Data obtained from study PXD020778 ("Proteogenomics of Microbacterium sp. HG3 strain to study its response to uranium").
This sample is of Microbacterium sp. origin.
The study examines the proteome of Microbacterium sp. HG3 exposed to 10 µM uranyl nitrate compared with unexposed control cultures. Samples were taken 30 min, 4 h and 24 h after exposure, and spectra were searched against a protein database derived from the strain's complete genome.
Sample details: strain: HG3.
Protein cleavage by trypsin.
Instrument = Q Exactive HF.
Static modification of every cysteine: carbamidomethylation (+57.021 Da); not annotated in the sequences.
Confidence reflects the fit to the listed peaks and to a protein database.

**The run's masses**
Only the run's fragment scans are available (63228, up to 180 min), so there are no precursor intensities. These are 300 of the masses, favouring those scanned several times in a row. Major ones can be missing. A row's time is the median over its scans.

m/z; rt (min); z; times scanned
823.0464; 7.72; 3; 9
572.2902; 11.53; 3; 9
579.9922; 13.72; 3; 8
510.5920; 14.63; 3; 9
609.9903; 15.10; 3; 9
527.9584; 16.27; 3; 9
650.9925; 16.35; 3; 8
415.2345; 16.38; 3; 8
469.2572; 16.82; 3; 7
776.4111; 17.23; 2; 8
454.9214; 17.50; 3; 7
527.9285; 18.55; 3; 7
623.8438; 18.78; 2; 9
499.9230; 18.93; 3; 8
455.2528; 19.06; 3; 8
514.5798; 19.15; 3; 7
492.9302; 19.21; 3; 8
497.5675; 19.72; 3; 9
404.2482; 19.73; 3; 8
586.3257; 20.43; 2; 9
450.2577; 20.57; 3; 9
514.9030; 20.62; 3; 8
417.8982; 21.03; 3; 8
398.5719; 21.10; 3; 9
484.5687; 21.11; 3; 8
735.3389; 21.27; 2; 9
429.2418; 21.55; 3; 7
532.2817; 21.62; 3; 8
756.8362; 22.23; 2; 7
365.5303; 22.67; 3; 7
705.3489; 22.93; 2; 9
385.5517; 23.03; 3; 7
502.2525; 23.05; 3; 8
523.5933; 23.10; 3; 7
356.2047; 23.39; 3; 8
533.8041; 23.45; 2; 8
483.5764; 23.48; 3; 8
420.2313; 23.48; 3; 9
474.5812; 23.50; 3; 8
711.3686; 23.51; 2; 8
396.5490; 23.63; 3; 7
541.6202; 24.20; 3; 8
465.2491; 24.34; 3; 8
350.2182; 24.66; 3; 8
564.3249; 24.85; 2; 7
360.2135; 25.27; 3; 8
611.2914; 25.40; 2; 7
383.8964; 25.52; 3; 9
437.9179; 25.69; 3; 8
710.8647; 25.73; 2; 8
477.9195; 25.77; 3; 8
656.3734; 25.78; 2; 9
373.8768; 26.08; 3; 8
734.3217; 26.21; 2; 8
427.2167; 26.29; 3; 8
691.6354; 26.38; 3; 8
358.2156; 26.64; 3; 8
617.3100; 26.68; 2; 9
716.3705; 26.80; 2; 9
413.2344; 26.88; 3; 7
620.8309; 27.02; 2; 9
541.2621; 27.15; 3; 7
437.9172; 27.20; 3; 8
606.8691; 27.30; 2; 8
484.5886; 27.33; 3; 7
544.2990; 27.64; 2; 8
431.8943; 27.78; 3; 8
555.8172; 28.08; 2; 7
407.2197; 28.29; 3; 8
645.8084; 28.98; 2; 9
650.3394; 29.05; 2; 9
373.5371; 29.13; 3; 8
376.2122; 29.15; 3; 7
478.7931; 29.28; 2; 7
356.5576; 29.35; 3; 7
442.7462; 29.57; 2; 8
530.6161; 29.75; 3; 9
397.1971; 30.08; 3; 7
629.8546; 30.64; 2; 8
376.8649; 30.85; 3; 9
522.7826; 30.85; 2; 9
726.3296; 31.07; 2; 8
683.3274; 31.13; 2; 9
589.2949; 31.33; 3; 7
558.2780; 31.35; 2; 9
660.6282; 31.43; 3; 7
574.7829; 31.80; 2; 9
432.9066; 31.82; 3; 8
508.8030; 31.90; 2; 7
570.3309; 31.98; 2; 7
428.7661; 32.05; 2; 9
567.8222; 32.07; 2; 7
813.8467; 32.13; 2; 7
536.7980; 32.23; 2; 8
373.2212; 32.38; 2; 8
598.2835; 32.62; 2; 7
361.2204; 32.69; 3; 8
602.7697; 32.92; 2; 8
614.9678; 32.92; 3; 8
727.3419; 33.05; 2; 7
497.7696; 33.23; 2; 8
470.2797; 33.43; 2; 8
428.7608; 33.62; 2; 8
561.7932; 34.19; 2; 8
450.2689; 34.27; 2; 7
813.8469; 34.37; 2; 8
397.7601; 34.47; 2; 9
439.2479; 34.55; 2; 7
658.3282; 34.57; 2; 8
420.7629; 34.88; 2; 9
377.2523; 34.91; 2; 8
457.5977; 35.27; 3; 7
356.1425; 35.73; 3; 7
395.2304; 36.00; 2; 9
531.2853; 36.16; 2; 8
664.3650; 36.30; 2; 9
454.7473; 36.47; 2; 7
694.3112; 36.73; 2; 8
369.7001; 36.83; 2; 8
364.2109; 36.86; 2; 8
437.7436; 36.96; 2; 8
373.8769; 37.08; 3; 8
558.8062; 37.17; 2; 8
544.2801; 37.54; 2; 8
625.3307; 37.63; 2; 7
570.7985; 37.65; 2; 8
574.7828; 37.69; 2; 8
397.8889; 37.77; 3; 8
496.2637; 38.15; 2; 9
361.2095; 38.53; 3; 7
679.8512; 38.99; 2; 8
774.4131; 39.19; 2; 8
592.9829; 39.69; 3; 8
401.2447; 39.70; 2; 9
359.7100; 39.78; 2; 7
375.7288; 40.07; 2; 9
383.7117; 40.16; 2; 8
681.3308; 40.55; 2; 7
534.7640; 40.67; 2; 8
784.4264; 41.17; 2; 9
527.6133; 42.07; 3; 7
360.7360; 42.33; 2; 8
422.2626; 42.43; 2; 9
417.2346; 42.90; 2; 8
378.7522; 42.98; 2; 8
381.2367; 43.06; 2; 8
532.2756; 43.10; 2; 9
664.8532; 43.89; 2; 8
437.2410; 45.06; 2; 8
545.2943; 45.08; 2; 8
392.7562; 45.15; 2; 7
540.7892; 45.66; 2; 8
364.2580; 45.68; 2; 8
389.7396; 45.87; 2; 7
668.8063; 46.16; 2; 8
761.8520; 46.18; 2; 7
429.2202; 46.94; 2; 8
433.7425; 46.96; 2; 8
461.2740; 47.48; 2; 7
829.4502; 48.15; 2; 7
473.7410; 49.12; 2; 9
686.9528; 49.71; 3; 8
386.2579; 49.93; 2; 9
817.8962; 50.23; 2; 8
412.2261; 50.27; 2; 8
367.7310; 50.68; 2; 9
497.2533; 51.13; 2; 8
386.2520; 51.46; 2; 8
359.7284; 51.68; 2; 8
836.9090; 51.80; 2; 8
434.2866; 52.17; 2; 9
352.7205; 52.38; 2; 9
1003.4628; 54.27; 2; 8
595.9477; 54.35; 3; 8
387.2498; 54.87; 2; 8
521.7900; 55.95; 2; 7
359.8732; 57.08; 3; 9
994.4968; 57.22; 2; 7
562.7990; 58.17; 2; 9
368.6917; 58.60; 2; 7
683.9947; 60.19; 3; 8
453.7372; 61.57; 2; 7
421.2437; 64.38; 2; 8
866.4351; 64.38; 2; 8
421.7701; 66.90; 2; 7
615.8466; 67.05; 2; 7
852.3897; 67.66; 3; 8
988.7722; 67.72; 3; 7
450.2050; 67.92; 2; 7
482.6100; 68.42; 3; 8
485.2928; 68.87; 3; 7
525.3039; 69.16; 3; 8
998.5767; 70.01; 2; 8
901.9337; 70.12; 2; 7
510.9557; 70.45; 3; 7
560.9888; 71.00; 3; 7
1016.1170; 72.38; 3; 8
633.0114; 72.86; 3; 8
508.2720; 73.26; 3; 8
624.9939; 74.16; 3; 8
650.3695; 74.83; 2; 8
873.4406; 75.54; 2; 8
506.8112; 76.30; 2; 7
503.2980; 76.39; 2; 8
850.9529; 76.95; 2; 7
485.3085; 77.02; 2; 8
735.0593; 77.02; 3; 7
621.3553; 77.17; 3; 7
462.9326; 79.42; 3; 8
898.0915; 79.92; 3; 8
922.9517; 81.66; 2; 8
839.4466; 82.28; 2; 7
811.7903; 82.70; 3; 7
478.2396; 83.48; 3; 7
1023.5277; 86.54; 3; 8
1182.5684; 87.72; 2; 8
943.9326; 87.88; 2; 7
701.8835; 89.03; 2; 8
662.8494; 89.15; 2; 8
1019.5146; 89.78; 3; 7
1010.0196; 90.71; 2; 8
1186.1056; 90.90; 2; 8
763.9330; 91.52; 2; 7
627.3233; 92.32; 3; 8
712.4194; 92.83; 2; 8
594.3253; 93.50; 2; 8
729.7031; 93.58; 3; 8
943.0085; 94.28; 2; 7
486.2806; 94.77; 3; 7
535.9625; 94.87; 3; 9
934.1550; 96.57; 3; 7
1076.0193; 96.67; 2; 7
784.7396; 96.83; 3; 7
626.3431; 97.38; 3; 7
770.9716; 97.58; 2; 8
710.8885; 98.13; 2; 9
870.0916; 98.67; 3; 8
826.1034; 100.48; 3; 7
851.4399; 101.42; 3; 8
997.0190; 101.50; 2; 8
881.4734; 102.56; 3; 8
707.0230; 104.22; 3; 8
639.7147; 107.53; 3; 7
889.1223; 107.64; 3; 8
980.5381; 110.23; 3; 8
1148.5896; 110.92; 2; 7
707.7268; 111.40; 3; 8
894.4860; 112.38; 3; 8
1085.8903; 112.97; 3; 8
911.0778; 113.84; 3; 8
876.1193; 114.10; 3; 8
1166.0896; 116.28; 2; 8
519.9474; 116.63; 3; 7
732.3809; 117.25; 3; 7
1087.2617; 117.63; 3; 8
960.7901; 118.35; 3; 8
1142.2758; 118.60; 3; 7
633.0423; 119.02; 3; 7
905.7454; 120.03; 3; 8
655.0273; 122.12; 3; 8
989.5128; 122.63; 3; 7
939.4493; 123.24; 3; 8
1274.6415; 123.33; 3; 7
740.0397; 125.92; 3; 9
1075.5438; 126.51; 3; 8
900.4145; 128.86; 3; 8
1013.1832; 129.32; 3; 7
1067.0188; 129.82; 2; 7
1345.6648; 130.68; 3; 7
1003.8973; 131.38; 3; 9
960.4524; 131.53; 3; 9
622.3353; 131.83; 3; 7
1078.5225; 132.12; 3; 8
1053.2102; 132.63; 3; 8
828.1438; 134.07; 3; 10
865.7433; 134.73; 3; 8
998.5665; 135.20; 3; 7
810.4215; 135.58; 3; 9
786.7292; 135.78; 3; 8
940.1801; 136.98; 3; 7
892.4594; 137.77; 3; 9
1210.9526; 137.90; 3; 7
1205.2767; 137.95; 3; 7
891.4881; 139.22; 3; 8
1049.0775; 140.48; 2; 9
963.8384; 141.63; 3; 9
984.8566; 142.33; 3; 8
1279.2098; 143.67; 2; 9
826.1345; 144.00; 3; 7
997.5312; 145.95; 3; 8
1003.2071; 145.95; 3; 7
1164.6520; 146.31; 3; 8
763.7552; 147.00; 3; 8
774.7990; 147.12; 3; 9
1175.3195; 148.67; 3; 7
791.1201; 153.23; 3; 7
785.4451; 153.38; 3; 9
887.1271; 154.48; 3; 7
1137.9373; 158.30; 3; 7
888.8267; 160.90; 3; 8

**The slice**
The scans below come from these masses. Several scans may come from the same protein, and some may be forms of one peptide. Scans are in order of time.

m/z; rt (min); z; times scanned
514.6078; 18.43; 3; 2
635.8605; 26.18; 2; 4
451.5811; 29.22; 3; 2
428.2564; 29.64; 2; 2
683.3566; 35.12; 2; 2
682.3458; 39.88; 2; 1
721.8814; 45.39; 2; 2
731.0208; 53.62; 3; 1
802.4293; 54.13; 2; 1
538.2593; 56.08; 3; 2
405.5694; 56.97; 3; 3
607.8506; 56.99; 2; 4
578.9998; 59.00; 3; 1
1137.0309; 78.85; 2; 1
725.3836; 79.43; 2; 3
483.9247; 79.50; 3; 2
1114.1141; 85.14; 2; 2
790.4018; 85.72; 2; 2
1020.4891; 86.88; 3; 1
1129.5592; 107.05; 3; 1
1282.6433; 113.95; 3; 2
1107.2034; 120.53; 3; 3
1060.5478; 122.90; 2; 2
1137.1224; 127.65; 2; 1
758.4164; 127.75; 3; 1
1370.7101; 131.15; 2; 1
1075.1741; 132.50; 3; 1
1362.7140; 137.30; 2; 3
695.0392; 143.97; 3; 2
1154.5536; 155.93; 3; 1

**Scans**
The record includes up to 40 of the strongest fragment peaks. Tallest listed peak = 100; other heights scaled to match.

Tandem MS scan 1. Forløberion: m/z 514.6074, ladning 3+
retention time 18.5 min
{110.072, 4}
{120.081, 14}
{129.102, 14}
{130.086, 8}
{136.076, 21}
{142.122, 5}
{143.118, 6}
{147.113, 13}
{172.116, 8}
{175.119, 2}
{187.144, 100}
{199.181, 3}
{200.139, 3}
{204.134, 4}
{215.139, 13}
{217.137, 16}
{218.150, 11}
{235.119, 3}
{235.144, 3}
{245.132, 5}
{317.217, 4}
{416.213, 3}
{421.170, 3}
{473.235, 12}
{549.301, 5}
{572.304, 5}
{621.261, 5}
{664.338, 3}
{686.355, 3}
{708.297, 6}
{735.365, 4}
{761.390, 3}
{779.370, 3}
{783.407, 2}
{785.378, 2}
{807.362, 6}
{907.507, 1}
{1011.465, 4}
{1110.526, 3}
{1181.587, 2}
Suggested sequence: TIFGTDHRAPEVAK (confidence 0.90)
Matched peaks: 147.113 -> y1+, 218.150 -> y2+, 317.217 -> y3+, 907.507 -> y8+, 664.338 -> y12++, 215.139 -> b2+, 129.102 -> y1-H2O+, 130.086 -> y1-NH3+, 200.139 -> y2-H2O+, 187.144 -> a2+, 421.170 -> int. FGTD, 110.072 -> immonium H, 120.081 -> immonium F
Probable co-eluting peptide: YREGDSVYVGPDGK [z=3] - 204.134 -> y2+, 416.213 -> y4+, 473.235 -> y5+, 572.304 -> y6+, 621.261 -> b5+, 708.297 -> b6+, 735.365 -> y7+, 807.362 -> b7+

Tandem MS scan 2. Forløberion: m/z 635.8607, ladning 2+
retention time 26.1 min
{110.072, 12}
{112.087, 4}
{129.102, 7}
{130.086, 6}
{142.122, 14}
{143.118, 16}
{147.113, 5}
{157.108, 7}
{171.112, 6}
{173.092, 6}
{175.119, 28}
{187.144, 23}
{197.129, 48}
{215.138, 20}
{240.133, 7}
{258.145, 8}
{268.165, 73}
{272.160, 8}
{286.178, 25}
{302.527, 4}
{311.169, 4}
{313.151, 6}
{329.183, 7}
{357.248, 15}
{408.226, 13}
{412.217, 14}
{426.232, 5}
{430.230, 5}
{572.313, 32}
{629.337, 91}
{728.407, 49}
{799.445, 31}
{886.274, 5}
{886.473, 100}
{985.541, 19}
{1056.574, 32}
Suggested sequence: ITAVSAVGPTQAR (confidence 0.99)
Matched peaks: 175.119 -> y1+, 572.313 -> y5+, 629.337 -> y6+, 728.407 -> y7+, 799.445 -> y8+, 886.473 -> y9+, 985.541 -> y10+, 1056.574 -> y11+, 215.138 -> b2+, 286.178 -> b3+, 157.108 -> y1-H2O+, 197.129 -> b2-H2O+, 268.165 -> b3-H2O+, 187.144 -> a2+, 143.118 -> int. AV-CO, 171.112 -> int. AV, 173.092 -> int. TA, 240.133 -> int. AVS-H2O, 258.145 -> int. AVS, 272.160 -> int. TAV, 329.183 -> int. AVSA, 112.087 -> immonium R-NH3

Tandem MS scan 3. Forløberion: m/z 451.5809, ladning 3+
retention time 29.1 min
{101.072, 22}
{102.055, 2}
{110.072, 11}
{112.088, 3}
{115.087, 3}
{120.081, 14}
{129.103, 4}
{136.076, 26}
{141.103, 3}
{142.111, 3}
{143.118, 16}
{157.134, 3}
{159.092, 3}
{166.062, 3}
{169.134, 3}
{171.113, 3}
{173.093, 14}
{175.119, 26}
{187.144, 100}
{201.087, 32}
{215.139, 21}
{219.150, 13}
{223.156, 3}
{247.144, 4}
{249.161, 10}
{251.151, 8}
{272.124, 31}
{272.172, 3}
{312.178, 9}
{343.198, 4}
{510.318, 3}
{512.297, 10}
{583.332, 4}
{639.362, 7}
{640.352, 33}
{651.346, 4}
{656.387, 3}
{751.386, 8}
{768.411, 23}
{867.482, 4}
Suggested sequence: TLAEAVQGASIHR (confidence 0.99)
Matched peaks: 175.119 -> y1+, 312.178 -> y2+, 512.297 -> y4+, 583.332 -> y5+, 640.352 -> y6+, 768.411 -> y7+, 867.482 -> y8+, 215.139 -> b2+, 751.386 -> y7-NH3+, 187.144 -> a2+, 143.118 -> int. AV-CO, 171.113 -> int. AV, 173.093 -> int. AE-CO, 201.087 -> int. AE, 223.156 -> int. IH-CO, 251.151 -> int. IH, 272.124 -> int. AEA, 101.072 -> immonium Q, 102.055 -> immonium E, 110.072 -> immonium H, 112.088 -> immonium R-NH3

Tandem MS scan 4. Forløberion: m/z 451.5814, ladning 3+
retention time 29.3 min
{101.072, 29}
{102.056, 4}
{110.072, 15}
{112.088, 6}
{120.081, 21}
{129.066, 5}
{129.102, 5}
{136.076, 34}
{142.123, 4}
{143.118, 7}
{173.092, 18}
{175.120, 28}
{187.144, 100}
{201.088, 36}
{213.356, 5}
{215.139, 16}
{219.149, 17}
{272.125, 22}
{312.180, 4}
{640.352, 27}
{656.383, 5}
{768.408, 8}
The same precursor as scan 3 and at about the same time. Shared peaks include scan 3's b2+, y1+, y2+, y6+ and y7+.
Suggested sequence: TLAEAVQGASIHR (confidence 0.90)
Matched peaks: 175.120 -> y1+, 312.180 -> y2+, 640.352 -> y6+, 768.408 -> y7+, 215.139 -> b2+, 187.144 -> a2+, 129.066 -> int. GA, 173.092 -> int. AE-CO, 201.088 -> int. AE, 272.125 -> int. AEA, 101.072 -> immonium Q, 102.056 -> immonium E, 110.072 -> immonium H, 112.088 -> immonium R-NH3

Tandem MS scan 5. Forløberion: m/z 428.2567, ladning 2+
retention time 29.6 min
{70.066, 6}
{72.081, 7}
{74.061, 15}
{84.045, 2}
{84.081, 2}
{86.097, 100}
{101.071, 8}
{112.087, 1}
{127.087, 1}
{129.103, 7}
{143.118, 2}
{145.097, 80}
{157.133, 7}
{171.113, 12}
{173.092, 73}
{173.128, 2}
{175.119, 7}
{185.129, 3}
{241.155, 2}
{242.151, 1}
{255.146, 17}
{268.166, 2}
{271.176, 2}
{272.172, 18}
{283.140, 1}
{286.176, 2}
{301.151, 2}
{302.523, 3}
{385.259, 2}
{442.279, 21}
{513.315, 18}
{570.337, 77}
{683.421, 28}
Suggested sequence: TALGAGIPR (confidence 0.99)
Matched peaks: 175.119 -> y1+, 272.172 -> y2+, 385.259 -> y3+, 442.279 -> y4+, 513.315 -> y5+, 570.337 -> y6+, 683.421 -> y7+, 173.092 -> b2+, 286.176 -> b3+, 255.146 -> y2-NH3+, 268.166 -> b3-H2O+, 74.061 -> a1+, 145.097 -> a2+, 143.118 -> int. LG-CO, 157.133 -> int. AL-CO, 171.113 -> int. LG, 185.129 -> int. AL, 242.151 -> int. ALG, 70.066 -> immonium P, 86.097 -> immonium L/I, 112.087 -> immonium R-NH3

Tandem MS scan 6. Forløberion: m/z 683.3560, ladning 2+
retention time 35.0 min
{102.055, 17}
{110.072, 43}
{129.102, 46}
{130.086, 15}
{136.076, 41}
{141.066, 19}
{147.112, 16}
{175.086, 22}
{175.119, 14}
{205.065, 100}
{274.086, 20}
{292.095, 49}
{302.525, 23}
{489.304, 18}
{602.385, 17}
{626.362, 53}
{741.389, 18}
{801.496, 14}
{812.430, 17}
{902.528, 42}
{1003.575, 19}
Suggested sequence: M[+15.9949]GSATTQALAASIK (confidence 0.99)
Matched peaks: 147.112 -> y1+, 489.304 -> y5+, 602.385 -> y6+, 902.528 -> y9+, 1003.575 -> y10+, 205.065 -> b2+, 292.095 -> b3+, 129.102 -> y1-H2O+, 130.086 -> y1-NH3+, 141.066 -> b2-CH4SO+, 274.086 -> b3-H2O+

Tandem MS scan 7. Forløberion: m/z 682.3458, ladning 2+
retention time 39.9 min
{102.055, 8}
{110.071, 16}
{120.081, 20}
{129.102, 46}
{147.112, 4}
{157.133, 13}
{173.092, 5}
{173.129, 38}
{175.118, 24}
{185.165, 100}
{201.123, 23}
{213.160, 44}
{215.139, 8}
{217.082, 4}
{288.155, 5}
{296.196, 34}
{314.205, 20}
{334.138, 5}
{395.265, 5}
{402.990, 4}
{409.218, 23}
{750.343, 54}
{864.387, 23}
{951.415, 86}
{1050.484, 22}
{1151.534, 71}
Suggested sequence: VITVSNPEDAYR (confidence 0.99)
Matched peaks: 175.118 -> y1+, 409.218 -> y3+, 750.343 -> y6+, 864.387 -> y7+, 951.415 -> y8+, 1050.484 -> y9+, 1151.534 -> y10+, 213.160 -> b2+, 314.205 -> b3+, 296.196 -> b3-H2O+, 395.265 -> b4-H2O+, 185.165 -> a2+, 173.129 -> int. TV-CO, 201.123 -> int. TV, 215.139 -> int. IT, 288.155 -> int. TVS, 102.055 -> immonium E

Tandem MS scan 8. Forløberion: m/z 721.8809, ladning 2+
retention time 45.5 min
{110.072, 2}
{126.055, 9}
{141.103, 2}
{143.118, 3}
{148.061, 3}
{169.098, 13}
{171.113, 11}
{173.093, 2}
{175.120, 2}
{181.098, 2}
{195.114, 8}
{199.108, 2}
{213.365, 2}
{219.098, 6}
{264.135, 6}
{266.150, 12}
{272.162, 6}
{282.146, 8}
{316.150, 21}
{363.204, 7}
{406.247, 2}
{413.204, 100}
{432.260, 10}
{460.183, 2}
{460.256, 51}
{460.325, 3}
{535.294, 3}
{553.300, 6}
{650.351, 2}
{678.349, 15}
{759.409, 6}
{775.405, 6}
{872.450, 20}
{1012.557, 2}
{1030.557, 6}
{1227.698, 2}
Suggested sequence: VATPTTPPPPAPPAE (confidence 0.99)
Matched peaks: 148.061 -> y1+, 219.098 -> y2+, 316.150 -> y3+, 413.204 -> y4+, 678.349 -> y7+, 775.405 -> y8+, 872.450 -> y9+, 171.113 -> b2+, 272.162 -> b3+, 1030.557 -> b11+, 553.300 -> b6-H2O+, 650.351 -> b7-H2O+, 1012.557 -> b11-H2O+, 143.118 -> a2+, 141.103 -> int. PA-CO, 169.098 -> int. PA, 173.093 -> int. AT, 181.098 -> int. TP-H2O, 195.114 -> int. PP, 199.108 -> int. TP, 266.150 -> int. PPA, 363.204 -> int. PPPA, 460.256 -> int. PPPPA

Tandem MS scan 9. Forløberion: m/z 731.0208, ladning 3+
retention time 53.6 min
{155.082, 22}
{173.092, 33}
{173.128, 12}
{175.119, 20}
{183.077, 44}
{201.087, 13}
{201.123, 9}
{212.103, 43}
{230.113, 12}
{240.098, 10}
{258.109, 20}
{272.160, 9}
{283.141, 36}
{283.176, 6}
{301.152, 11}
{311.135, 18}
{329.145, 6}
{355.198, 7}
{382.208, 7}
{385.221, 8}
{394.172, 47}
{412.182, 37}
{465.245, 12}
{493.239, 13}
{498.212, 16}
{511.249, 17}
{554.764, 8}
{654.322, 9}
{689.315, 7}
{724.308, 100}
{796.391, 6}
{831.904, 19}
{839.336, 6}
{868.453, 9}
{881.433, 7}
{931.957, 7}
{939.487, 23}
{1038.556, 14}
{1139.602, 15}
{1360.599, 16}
Suggested sequence: EAGATVATIPGDLRDPEYCR (confidence 0.99)
Matched peaks: 175.119 -> y1+, 498.212 -> y3+, 724.308 -> y5+, 839.336 -> y6+, 554.764 -> y8++, 689.315 -> y11++, 831.904 -> y14++, 881.433 -> y15++, 931.957 -> y16++, 201.087 -> b2+, 258.109 -> b3+, 329.145 -> b4+, 1360.599 -> y11-NH3+, 183.077 -> b2-H2O+, 240.098 -> b3-H2O+, 311.135 -> b4-H2O+, 412.182 -> b5-H2O+, 511.249 -> b6-H2O+, 173.092 -> a2+, 230.113 -> a3+, 301.152 -> a4+, 155.082 -> int. PG, 173.128 -> int. TV-CO, 201.123 -> int. TV, 272.160 -> int. ATV, 385.221 -> int. DLR, 654.322 -> int. PGDLRD

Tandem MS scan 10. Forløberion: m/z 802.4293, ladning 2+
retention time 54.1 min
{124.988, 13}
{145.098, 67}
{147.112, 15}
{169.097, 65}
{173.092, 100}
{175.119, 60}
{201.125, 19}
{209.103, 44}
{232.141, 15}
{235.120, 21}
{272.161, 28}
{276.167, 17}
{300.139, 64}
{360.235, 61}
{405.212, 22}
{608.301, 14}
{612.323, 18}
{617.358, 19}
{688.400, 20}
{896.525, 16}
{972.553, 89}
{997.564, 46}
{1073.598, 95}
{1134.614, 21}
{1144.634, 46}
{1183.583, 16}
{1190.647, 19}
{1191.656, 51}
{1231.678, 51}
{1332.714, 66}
Suggested sequence: TAVTSATGNLALVETR (confidence 0.90)
Matched peaks: 175.119 -> y1+, 276.167 -> y2+, 405.212 -> y3+, 617.358 -> y5+, 688.400 -> y6+, 972.553 -> y9+, 1073.598 -> y10+, 1144.634 -> y11+, 1332.714 -> y13+, 173.092 -> b2+, 272.161 -> b3+, 145.098 -> a2+, 201.125 -> int. VT

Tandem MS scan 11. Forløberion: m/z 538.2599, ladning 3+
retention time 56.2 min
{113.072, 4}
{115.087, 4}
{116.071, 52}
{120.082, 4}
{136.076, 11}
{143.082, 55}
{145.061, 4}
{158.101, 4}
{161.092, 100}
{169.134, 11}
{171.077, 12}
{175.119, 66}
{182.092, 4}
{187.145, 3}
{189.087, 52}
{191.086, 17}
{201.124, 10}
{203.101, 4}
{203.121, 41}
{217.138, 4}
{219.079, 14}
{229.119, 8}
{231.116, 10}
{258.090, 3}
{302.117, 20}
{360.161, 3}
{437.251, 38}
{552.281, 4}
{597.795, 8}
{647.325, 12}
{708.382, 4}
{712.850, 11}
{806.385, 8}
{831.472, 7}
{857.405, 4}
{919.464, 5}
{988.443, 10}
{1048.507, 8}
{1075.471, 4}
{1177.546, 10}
Suggested sequence: TSMVEELDRDYVR (confidence 0.99)
Matched peaks: 175.119 -> y1+, 437.251 -> y3+, 552.281 -> y4+, 708.382 -> y5+, 597.795 -> y9++, 647.325 -> y10++, 712.850 -> y11++, 189.087 -> b2+, 806.385 -> y6-NH3+, 919.464 -> y7-NH3+, 1048.507 -> y8-NH3+, 1177.546 -> y9-NH3+, 171.077 -> b2-H2O+, 302.117 -> b3-H2O+, 161.092 -> a2+, 191.086 -> int. SM-CO, 201.124 -> int. VE-CO, 203.121 -> int. MV-CO, 219.079 -> int. SM, 229.119 -> int. VE, 231.116 -> int. MV, 360.161 -> int. MVE, 136.076 -> immonium Y

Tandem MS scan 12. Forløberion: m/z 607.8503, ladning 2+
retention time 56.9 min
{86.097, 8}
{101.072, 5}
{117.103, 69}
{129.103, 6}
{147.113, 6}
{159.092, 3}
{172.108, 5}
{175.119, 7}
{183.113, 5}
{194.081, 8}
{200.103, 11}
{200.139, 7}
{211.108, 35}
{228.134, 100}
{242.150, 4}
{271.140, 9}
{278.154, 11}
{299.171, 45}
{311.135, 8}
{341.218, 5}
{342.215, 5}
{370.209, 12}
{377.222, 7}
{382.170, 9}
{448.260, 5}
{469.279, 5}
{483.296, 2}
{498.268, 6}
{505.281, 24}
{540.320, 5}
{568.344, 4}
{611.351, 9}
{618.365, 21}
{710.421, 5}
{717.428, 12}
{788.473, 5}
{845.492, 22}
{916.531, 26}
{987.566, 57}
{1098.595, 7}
Suggested sequence: VQAAGAVIGAVMK (confidence 0.99)
Matched peaks: 147.113 -> y1+, 278.154 -> y2+, 377.222 -> y3+, 448.260 -> y4+, 505.281 -> y5+, 618.365 -> y6+, 717.428 -> y7+, 788.473 -> y8+, 845.492 -> y9+, 916.531 -> y10+, 987.566 -> y11+, 228.134 -> b2+, 299.171 -> b3+, 370.209 -> b4+, 498.268 -> b6+, 710.421 -> b8+, 129.103 -> y1-H2O+, 1098.595 -> y12-NH3+, 211.108 -> b2-NH3+, 200.139 -> a2+, 342.215 -> a4+, 172.108 -> int. QA-CO, 200.103 -> int. QA, 242.150 -> int. IGA, 271.140 -> int. QAA, 341.218 -> int. GAVI, 86.097 -> immonium L/I, 101.072 -> immonium Q

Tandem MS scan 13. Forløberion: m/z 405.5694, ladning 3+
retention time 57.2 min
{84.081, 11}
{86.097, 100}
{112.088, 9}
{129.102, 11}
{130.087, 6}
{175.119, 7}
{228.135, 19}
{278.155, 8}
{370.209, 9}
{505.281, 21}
Same neutral mass as scan 12, at another charge and at about the same time. The peaks in common include that scan's b2+, b4+, y2+ and y5+.
Suggested sequence: VQAAGAVIGAVMK (confidence 0.90)
Matched peaks: 278.155 -> y2+, 505.281 -> y5+, 228.135 -> b2+, 370.209 -> b4+, 129.102 -> y1-H2O+, 130.087 -> y1-NH3+, 84.081 -> immonium K-NH3, 86.097 -> immonium L/I

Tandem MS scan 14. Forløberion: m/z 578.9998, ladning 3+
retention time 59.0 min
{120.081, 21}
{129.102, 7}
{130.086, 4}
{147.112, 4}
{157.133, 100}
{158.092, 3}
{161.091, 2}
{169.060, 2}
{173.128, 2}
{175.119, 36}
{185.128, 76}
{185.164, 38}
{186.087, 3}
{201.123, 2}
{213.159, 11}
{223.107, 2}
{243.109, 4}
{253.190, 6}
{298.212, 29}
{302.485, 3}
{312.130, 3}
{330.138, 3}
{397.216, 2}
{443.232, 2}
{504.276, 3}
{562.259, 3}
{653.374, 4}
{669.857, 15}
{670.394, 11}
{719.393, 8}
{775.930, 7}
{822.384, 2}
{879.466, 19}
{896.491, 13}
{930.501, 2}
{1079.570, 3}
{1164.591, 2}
Suggested sequence: AILVGGQSLPEPLRER (confidence 0.90)
Matched peaks: 175.119 -> y1+, 670.394 -> y5+, 896.491 -> y7+, 669.857 -> y12++, 719.393 -> y13++, 775.930 -> y14++, 185.128 -> b2+, 298.212 -> b3+, 158.092 -> y1-NH3+, 443.232 -> y3-NH3+, 653.374 -> y5-NH3+, 879.466 -> y7-NH3+, 157.133 -> a2+, 173.128 -> int. SL-CO, 185.164 -> int. LV-CO, 186.087 -> int. GQ, 201.123 -> int. SL, 213.159 -> int. LV, 243.109 -> int. GGQ, 330.138 -> int. GGQS

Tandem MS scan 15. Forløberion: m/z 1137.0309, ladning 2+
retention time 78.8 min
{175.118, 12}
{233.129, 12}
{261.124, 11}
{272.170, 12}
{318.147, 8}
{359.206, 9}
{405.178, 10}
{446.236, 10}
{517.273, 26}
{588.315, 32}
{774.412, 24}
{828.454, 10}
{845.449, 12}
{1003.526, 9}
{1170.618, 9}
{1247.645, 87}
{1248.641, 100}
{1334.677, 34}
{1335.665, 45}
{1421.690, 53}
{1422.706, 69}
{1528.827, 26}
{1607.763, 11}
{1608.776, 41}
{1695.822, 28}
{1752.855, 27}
Suggested sequence: SSSPYGSWSSPFSAASVAASSPR (confidence 0.99)
Matched peaks: 175.118 -> y1+, 272.170 -> y2+, 359.206 -> y3+, 446.236 -> y4+, 517.273 -> y5+, 588.315 -> y6+, 774.412 -> y8+, 845.449 -> y9+, 1003.526 -> y11+, 1247.645 -> y13+, 1334.677 -> y14+, 1421.690 -> y15+, 1607.763 -> y16+, 233.129 -> int. PY-CO, 261.124 -> int. PY, 318.147 -> int. PYG, 405.178 -> int. SPYG, 1248.641 -> y13+ isotope

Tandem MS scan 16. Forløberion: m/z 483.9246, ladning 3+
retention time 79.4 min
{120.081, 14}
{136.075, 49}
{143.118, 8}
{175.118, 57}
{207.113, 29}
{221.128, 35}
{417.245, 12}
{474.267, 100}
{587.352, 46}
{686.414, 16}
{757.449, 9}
Suggested sequence: AYESELAVLGIER (confidence 0.99)
Matched peaks: 175.118 -> y1+, 417.245 -> y3+, 474.267 -> y4+, 587.352 -> y5+, 686.414 -> y6+, 757.449 -> y7+, 207.113 -> a2+, 136.075 -> immonium Y

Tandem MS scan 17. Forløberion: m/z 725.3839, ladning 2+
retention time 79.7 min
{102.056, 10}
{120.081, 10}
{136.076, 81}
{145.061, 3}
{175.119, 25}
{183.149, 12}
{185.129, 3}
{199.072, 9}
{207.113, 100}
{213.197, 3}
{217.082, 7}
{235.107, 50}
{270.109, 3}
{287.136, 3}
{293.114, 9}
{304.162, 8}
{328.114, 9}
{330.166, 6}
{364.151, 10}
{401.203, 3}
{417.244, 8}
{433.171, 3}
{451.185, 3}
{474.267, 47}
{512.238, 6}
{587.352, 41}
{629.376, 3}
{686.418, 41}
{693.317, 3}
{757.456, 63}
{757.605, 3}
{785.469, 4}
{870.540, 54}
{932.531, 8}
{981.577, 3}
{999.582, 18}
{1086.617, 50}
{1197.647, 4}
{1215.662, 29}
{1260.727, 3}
Same neutral mass as scan 16, in a different charge state and at about the same time. The peaks in common include scan 16's y1+, y3+, y4+, y5+, y6+ and y7+.
Suggested sequence: AYESELAVLGIER (confidence 0.99)
Matched peaks: 175.119 -> y1+, 304.162 -> y2+, 417.244 -> y3+, 474.267 -> y4+, 587.352 -> y5+, 686.418 -> y6+, 757.456 -> y7+, 870.540 -> y8+, 999.582 -> y9+, 1086.617 -> y10+, 1215.662 -> y11+, 235.107 -> b2+, 364.151 -> b3+, 451.185 -> b4+, 287.136 -> y2-NH3+, 981.577 -> y9-H2O+, 1197.647 -> y11-H2O+, 433.171 -> b4-H2O+, 207.113 -> a2+, 185.129 -> int. LA, 199.072 -> int. ES-H2O, 217.082 -> int. ES, 293.114 -> int. YE, 330.166 -> int. SEL, 401.203 -> int. SELA, 102.056 -> immonium E, 136.076 -> immonium Y

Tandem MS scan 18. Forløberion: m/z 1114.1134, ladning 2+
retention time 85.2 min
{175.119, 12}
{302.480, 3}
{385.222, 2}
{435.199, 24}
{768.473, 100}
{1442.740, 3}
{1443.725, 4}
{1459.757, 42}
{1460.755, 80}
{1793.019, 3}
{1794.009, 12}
Suggested sequence: RYDGQVSLNVVIDPAVVGGLR (confidence 0.60); alternatively anything else (confidence 0.40)
Matched peaks: 175.119 -> y1+, 768.473 -> y8+, 1793.019 -> y18+, 435.199 -> b3+, 1459.757 -> b13+, 385.222 -> y4-NH3+, 1442.740 -> b13-NH3+

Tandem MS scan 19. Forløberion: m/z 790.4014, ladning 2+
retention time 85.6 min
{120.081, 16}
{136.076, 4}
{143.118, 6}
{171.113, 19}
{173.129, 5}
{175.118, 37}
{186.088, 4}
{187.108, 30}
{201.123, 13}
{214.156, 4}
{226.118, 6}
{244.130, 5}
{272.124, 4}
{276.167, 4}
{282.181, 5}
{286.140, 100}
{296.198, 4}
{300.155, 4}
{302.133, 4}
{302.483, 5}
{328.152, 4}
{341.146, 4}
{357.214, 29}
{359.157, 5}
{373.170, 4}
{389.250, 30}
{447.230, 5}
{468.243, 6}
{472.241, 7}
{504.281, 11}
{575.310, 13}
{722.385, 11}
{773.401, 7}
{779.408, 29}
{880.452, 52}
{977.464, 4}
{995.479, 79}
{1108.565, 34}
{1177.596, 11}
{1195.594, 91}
Suggested sequence: LGDVSLDTGFADLTR (confidence 0.99)
Matched peaks: 175.118 -> y1+, 276.167 -> y2+, 389.250 -> y3+, 504.281 -> y4+, 575.310 -> y5+, 722.385 -> y6+, 779.408 -> y7+, 880.452 -> y8+, 995.479 -> y9+, 1108.565 -> y10+, 1195.594 -> y11+, 171.113 -> b2+, 286.140 -> b3+, 472.241 -> b5+, 977.464 -> y9-H2O+, 143.118 -> a2+, 173.129 -> int. SL-CO, 187.108 -> int. VS, 201.123 -> int. SL, 272.124 -> int. GDV, 300.155 -> int. ADL, 302.133 -> int. DVS, 359.157 -> int. GDVS, 120.081 -> immonium F

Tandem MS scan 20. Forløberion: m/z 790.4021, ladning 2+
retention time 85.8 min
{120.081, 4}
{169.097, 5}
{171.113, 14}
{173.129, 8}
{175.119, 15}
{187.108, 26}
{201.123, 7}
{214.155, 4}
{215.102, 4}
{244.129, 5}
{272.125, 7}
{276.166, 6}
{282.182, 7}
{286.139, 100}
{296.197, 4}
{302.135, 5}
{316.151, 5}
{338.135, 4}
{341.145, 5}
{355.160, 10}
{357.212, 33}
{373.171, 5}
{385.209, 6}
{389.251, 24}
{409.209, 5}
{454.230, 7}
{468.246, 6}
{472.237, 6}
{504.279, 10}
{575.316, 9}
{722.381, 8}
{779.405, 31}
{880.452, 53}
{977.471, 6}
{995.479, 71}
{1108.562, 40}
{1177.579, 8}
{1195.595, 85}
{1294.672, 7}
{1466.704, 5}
Same precursor as scan 19 and at about the same time. Recurring here: that scan's y4+, y5+, y6+, y7+, y8+, y9+, y10+ and y11+.
Suggested sequence: LGDVSLDTGFADLTR (confidence 0.99)
Matched peaks: 175.119 -> y1+, 276.166 -> y2+, 389.251 -> y3+, 504.279 -> y4+, 575.316 -> y5+, 722.381 -> y6+, 779.405 -> y7+, 880.452 -> y8+, 995.479 -> y9+, 1108.562 -> y10+, 1195.595 -> y11+, 1294.672 -> y12+, 1466.704 -> y14+, 171.113 -> b2+, 286.139 -> b3+, 385.209 -> b4+, 472.237 -> b5+, 977.471 -> y9-H2O+, 1177.579 -> y11-H2O+, 454.230 -> b5-H2O+, 357.212 -> a4+, 169.097 -> int. VS-H2O, 173.129 -> int. SL-CO, 187.108 -> int. VS, 201.123 -> int. SL, 215.102 -> int. DV, 272.125 -> int. GDV, 302.135 -> int. DVS, 316.151 -> int. SLD, 120.081 -> immonium F

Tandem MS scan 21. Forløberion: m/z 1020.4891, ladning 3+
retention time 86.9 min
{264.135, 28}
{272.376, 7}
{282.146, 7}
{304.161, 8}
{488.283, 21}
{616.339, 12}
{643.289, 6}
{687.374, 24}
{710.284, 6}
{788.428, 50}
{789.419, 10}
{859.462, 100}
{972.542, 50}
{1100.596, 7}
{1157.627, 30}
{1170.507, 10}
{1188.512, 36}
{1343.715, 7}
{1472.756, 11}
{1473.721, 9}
Suggested sequence: no reliable match

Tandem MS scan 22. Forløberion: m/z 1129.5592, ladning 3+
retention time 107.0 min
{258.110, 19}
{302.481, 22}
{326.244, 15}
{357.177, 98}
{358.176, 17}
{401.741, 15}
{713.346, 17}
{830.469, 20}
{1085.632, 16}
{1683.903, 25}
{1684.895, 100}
Suggested sequence: GAVEVQELGLYDYEHPAEDSVALATQLEALR (confidence 0.60); alternatively anything else (confidence 0.40)
Matched peaks: 830.469 -> y7+, 1085.632 -> y10+, 1683.903 -> y16+, 357.177 -> b4+, 713.346 -> b7+, 258.110 -> int. QE

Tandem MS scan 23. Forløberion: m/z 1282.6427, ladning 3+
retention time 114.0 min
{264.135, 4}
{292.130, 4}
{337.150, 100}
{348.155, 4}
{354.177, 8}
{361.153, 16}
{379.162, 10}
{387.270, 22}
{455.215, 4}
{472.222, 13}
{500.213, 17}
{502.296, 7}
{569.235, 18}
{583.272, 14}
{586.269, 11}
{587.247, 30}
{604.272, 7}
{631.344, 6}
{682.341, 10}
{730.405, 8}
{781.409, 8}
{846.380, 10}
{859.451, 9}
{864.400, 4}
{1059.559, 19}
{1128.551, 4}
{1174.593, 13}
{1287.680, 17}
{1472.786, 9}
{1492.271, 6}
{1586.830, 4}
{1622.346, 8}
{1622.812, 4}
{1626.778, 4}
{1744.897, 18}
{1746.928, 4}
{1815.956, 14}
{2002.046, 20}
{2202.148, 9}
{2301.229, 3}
Suggested sequence: QPQYSPYPVEEQVVSIWAGTNGKLDTVEVEDVLR (confidence 0.99)
Matched peaks: 387.270 -> y3+, 502.296 -> y4+, 631.344 -> y5+, 730.405 -> y6+, 859.451 -> y7+, 1059.559 -> y9+, 1174.593 -> y10+, 1287.680 -> y11+, 1472.786 -> y13+, 1586.830 -> y14+, 1744.897 -> y16+, 1815.956 -> y17+, 2002.046 -> y18+, 2202.148 -> y20+, 2301.229 -> y21+, 354.177 -> b3+, 604.272 -> b5+, 864.400 -> b7+, 337.150 -> b3-NH3+, 500.213 -> b4-NH3+, 586.269 -> b5-H2O+, 587.247 -> b5-NH3+, 846.380 -> b7-H2O+, 1626.778 -> b14-H2O+, 264.135 -> int. QY-CO, 292.130 -> int. QY, 348.155 -> int. YSP, 361.153 -> int. QYS-H2O, 379.162 -> int. QYS, 455.215 -> int. PVEE, 583.272 -> int. PVEEQ, 682.341 -> int. PVEEQV

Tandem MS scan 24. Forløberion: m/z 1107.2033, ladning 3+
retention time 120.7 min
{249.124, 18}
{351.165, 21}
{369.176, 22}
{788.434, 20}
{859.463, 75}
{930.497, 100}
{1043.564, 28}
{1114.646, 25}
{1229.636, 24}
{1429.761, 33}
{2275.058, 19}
Suggested sequence: EGVTFADGSTFGSEDVKYSLDAIAAEATAAVAR (confidence 0.60); alternatively anything else (confidence 0.40)
Matched peaks: 788.434 -> y8+, 859.463 -> y9+, 930.497 -> y10+, 1043.564 -> y11+, 1229.636 -> y13+, 1429.761 -> y15+, 369.176 -> b4-H2O+, 249.124 -> int. TF

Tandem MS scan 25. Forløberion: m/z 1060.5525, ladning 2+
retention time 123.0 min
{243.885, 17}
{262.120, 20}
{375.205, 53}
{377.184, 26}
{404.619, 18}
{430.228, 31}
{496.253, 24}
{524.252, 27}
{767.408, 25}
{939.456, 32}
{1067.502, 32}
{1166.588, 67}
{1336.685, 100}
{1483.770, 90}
Suggested sequence: YVNFLFGLVQGDLGTYSAR (confidence 0.90)
Matched peaks: 496.253 -> y4+, 767.408 -> y7+, 939.456 -> y9+, 1166.588 -> y11+, 1336.685 -> y13+, 1483.770 -> y14+, 377.184 -> b3+, 524.252 -> b4+, 262.120 -> int. NF, 375.205 -> int. NFL

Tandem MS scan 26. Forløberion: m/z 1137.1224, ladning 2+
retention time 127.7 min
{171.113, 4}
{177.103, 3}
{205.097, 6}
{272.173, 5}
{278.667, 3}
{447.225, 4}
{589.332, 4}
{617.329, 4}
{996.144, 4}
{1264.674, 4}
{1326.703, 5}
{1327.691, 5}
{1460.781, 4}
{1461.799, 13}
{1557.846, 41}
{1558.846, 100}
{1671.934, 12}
Suggested sequence: AVVGFELPPVGEYAAGLAFLPR (confidence 0.60); alternatively anything else (confidence 0.40)
Matched peaks: 272.173 -> y2+, 1264.674 -> y12+, 1460.781 -> y14+, 1557.846 -> y15+, 171.113 -> b2+, 447.225 -> int. GFEL

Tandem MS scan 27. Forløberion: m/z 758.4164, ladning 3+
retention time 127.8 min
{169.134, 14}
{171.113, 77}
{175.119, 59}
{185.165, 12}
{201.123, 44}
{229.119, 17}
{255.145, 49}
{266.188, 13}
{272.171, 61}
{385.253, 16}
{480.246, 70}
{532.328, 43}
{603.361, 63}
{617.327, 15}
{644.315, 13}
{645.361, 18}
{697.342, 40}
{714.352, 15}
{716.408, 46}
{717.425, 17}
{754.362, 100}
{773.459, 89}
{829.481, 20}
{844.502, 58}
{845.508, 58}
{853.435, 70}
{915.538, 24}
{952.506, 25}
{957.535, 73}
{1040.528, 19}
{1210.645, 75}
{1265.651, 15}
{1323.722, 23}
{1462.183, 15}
Suggested sequence: AVVGFELPPVGEYAAGLAFLPR (confidence 0.90)
Matched peaks: 175.119 -> y1+, 272.171 -> y2+, 385.253 -> y3+, 532.328 -> y4+, 603.361 -> y5+, 773.459 -> y7+, 844.502 -> y8+, 915.538 -> y9+, 171.113 -> b2+, 716.408 -> b7+, 255.145 -> y2-NH3+, 480.246 -> int. PPVGE, 845.508 -> y8+ isotope

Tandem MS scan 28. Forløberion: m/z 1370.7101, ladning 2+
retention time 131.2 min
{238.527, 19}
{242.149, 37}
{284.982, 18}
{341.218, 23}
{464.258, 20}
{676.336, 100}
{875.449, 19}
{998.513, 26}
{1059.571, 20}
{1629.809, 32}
Suggested sequence: GLAVVSDDGALIAAIDEALAAQPDVM[+15.9949]AK (confidence 0.90)
Matched peaks: 464.258 -> y4+, 676.336 -> y6+, 1629.809 -> y16+, 242.149 -> b3+, 341.218 -> b4+, 998.513 -> b11+

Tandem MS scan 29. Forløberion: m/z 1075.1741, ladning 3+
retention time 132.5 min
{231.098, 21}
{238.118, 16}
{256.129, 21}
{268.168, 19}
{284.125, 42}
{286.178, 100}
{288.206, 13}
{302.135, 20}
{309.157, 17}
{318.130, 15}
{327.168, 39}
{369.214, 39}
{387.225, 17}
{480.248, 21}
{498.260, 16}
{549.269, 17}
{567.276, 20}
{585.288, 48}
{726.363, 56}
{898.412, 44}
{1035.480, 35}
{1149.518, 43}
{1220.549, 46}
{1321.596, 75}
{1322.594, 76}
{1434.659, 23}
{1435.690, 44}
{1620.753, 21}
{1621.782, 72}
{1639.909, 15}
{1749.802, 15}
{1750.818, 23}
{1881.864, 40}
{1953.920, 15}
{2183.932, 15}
Suggested sequence: TLATESPASAIETAMEWITANHGDMSGYLR (confidence 0.90)
Matched peaks: 288.206 -> y2+, 726.363 -> y6+, 898.412 -> y8+, 1035.480 -> y9+, 1149.518 -> y10+, 1220.549 -> y11+, 1321.596 -> y12+, 1620.753 -> y14+, 1749.802 -> y15+, 286.178 -> b3+, 387.225 -> b4+, 268.168 -> b3-H2O+, 369.214 -> b4-H2O+, 498.260 -> b5-H2O+, 585.288 -> b6-H2O+, 231.098 -> int. TE, 238.118 -> int. SPA-H2O, 256.129 -> int. SPA, 284.125 -> int. ATE-H2O, 302.135 -> int. ATE, 318.130 -> int. TES, 327.168 -> int. PASA, 1322.594 -> y12+ isotope, 1750.818 -> y15+ isotope

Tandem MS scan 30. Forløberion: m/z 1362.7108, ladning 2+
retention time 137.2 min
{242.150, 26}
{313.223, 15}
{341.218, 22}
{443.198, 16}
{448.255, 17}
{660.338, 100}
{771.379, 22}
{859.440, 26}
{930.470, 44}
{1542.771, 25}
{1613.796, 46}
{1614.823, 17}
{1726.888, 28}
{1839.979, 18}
Against scan 28, this peptide measures about 16.00 Da lighter. The peaks in common include that scan's b3+ and b4+. Moved by the same mass: scan 28's y4+ to 448.255, y6+ to 660.338, y16+ to 1613.796.
Suggested sequence: GLAVVSDDGALIAAIDEALAAQPDVMAK (confidence 0.90)
Matched peaks: 448.255 -> y4+, 660.338 -> y6+, 859.440 -> y8+, 930.470 -> y9+, 1542.771 -> y15+, 1613.796 -> y16+, 1726.888 -> y17+, 1839.979 -> y18+, 242.150 -> b3+, 341.218 -> b4+, 771.379 -> y7-NH3+, 313.223 -> a4+, 443.198 -> int. PDVM

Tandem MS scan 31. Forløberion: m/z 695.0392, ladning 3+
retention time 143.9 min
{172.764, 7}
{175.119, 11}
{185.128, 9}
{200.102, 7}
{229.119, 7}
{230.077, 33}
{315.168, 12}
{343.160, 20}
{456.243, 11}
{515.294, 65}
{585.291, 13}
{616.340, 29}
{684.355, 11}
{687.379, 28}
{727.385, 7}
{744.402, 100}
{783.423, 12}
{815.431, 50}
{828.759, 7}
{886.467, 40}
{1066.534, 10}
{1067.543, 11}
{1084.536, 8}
Suggested sequence: N[+0.9840]GGLLEVVEATIAAGATPATAR (confidence 0.98)
Matched peaks: 175.119 -> y1+, 515.294 -> y5+, 616.340 -> y6+, 687.379 -> y7+, 744.402 -> y8+, 815.431 -> y9+, 886.467 -> y10+, 230.077 -> b3+, 343.160 -> b4+, 456.243 -> b5+, 585.291 -> b6+, 684.355 -> b7+, 783.423 -> b8+, 1084.536 -> b11+, 727.385 -> y8-NH3+, 1066.534 -> b11-H2O+, 1067.543 -> b11-NH3+, 315.168 -> a4+, 185.128 -> int. IA, 200.102 -> int. AAG, 229.119 -> int. EV

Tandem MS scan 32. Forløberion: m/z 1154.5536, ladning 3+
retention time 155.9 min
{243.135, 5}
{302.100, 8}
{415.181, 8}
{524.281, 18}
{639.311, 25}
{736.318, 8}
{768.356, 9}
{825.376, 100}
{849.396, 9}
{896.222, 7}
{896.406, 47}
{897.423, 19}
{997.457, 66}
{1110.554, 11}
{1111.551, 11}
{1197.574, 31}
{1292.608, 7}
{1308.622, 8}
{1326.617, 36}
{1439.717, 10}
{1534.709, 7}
Suggested sequence: no reliable match

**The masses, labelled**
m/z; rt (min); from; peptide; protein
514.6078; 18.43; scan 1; TIFGTDHRAPEVAK; gatB
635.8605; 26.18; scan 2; ITAVSAVGPTQAR; -
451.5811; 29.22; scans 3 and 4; TLAEAVQGASIHR; -
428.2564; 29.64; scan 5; TALGAGIPR; ABC transporter permease (A0A4Y4B4H9)
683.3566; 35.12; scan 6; M[+15.9949]GSATTQALAASIK; atpH
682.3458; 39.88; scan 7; VITVSNPEDAYR; -
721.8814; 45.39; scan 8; VATPTTPPPPAPPAE; -
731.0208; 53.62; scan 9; EAGATVATIPGDLRDPEYCR; -
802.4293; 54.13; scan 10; TAVTSATGNLALVETR; -
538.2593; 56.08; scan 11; TSMVEELDRDYVR; ABC transporter permease (A0A4Y4B4H9)
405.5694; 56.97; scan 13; VQAAGAVIGAVMK; gatB
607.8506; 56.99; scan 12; VQAAGAVIGAVMK; gatB
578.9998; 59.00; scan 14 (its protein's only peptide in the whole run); AILVGGQSLPEPLRER; AMP-binding protein (A0ACD4B865) (rests on one peptide)
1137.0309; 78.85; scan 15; SSSPYGSWSSPFSAASVAASSPR; -
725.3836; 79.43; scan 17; AYESELAVLGIER; -
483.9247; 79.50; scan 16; AYESELAVLGIER; -
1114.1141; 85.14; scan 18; RYDGQVSLNVVIDPAVVGGLR (uncertain); atpH, if the peptide is right
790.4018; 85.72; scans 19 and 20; LGDVSLDTGFADLTR; -
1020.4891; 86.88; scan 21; no label; -
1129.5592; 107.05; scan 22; GAVEVQELGLYDYEHPAEDSVALATQLEALR (uncertain); -
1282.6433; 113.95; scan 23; QPQYSPYPVEEQVVSIWAGTNGKLDTVEVEDVLR; -
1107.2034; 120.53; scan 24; EGVTFADGSTFGSEDVKYSLDAIAAEATAAVAR (uncertain); -
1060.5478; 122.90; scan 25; YVNFLFGLVQGDLGTYSAR; ABC transporter permease (A0A4Y4B4H9)
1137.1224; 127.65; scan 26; AVVGFELPPVGEYAAGLAFLPR (uncertain); -
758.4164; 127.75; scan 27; AVVGFELPPVGEYAAGLAFLPR; -
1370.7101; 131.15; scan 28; GLAVVSDDGALIAAIDEALAAQPDVM[+15.9949]AK; gatB
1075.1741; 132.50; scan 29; TLATESPASAIETAMEWITANHGDMSGYLR; -
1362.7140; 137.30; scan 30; GLAVVSDDGALIAAIDEALAAQPDVMAK; gatB
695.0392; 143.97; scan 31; N[+0.9840]GGLLEVVEATIAAGATPATAR; gatB
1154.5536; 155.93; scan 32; no label; -

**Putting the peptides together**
- Scans 1, 12, 13, 28, 30 and 31: 4 peptides of Aspartyl/glutamyl-tRNA(Asn/Gln) amidotransferase subunit B (gatB, A0A4Y4B2E5, Microbacterium maritypicum). These scans cover residues 183-196, 351-372, 438-465 and 471-483 of its 504 residues.
- Scans 5, 11 and 25: 3 peptides of ABC transporter permease (MLI01_02750, A0A4Y4B4H9, Microbacterium maritypicum). These scans cover residues 68-86 and 206-227 of its 318 residues.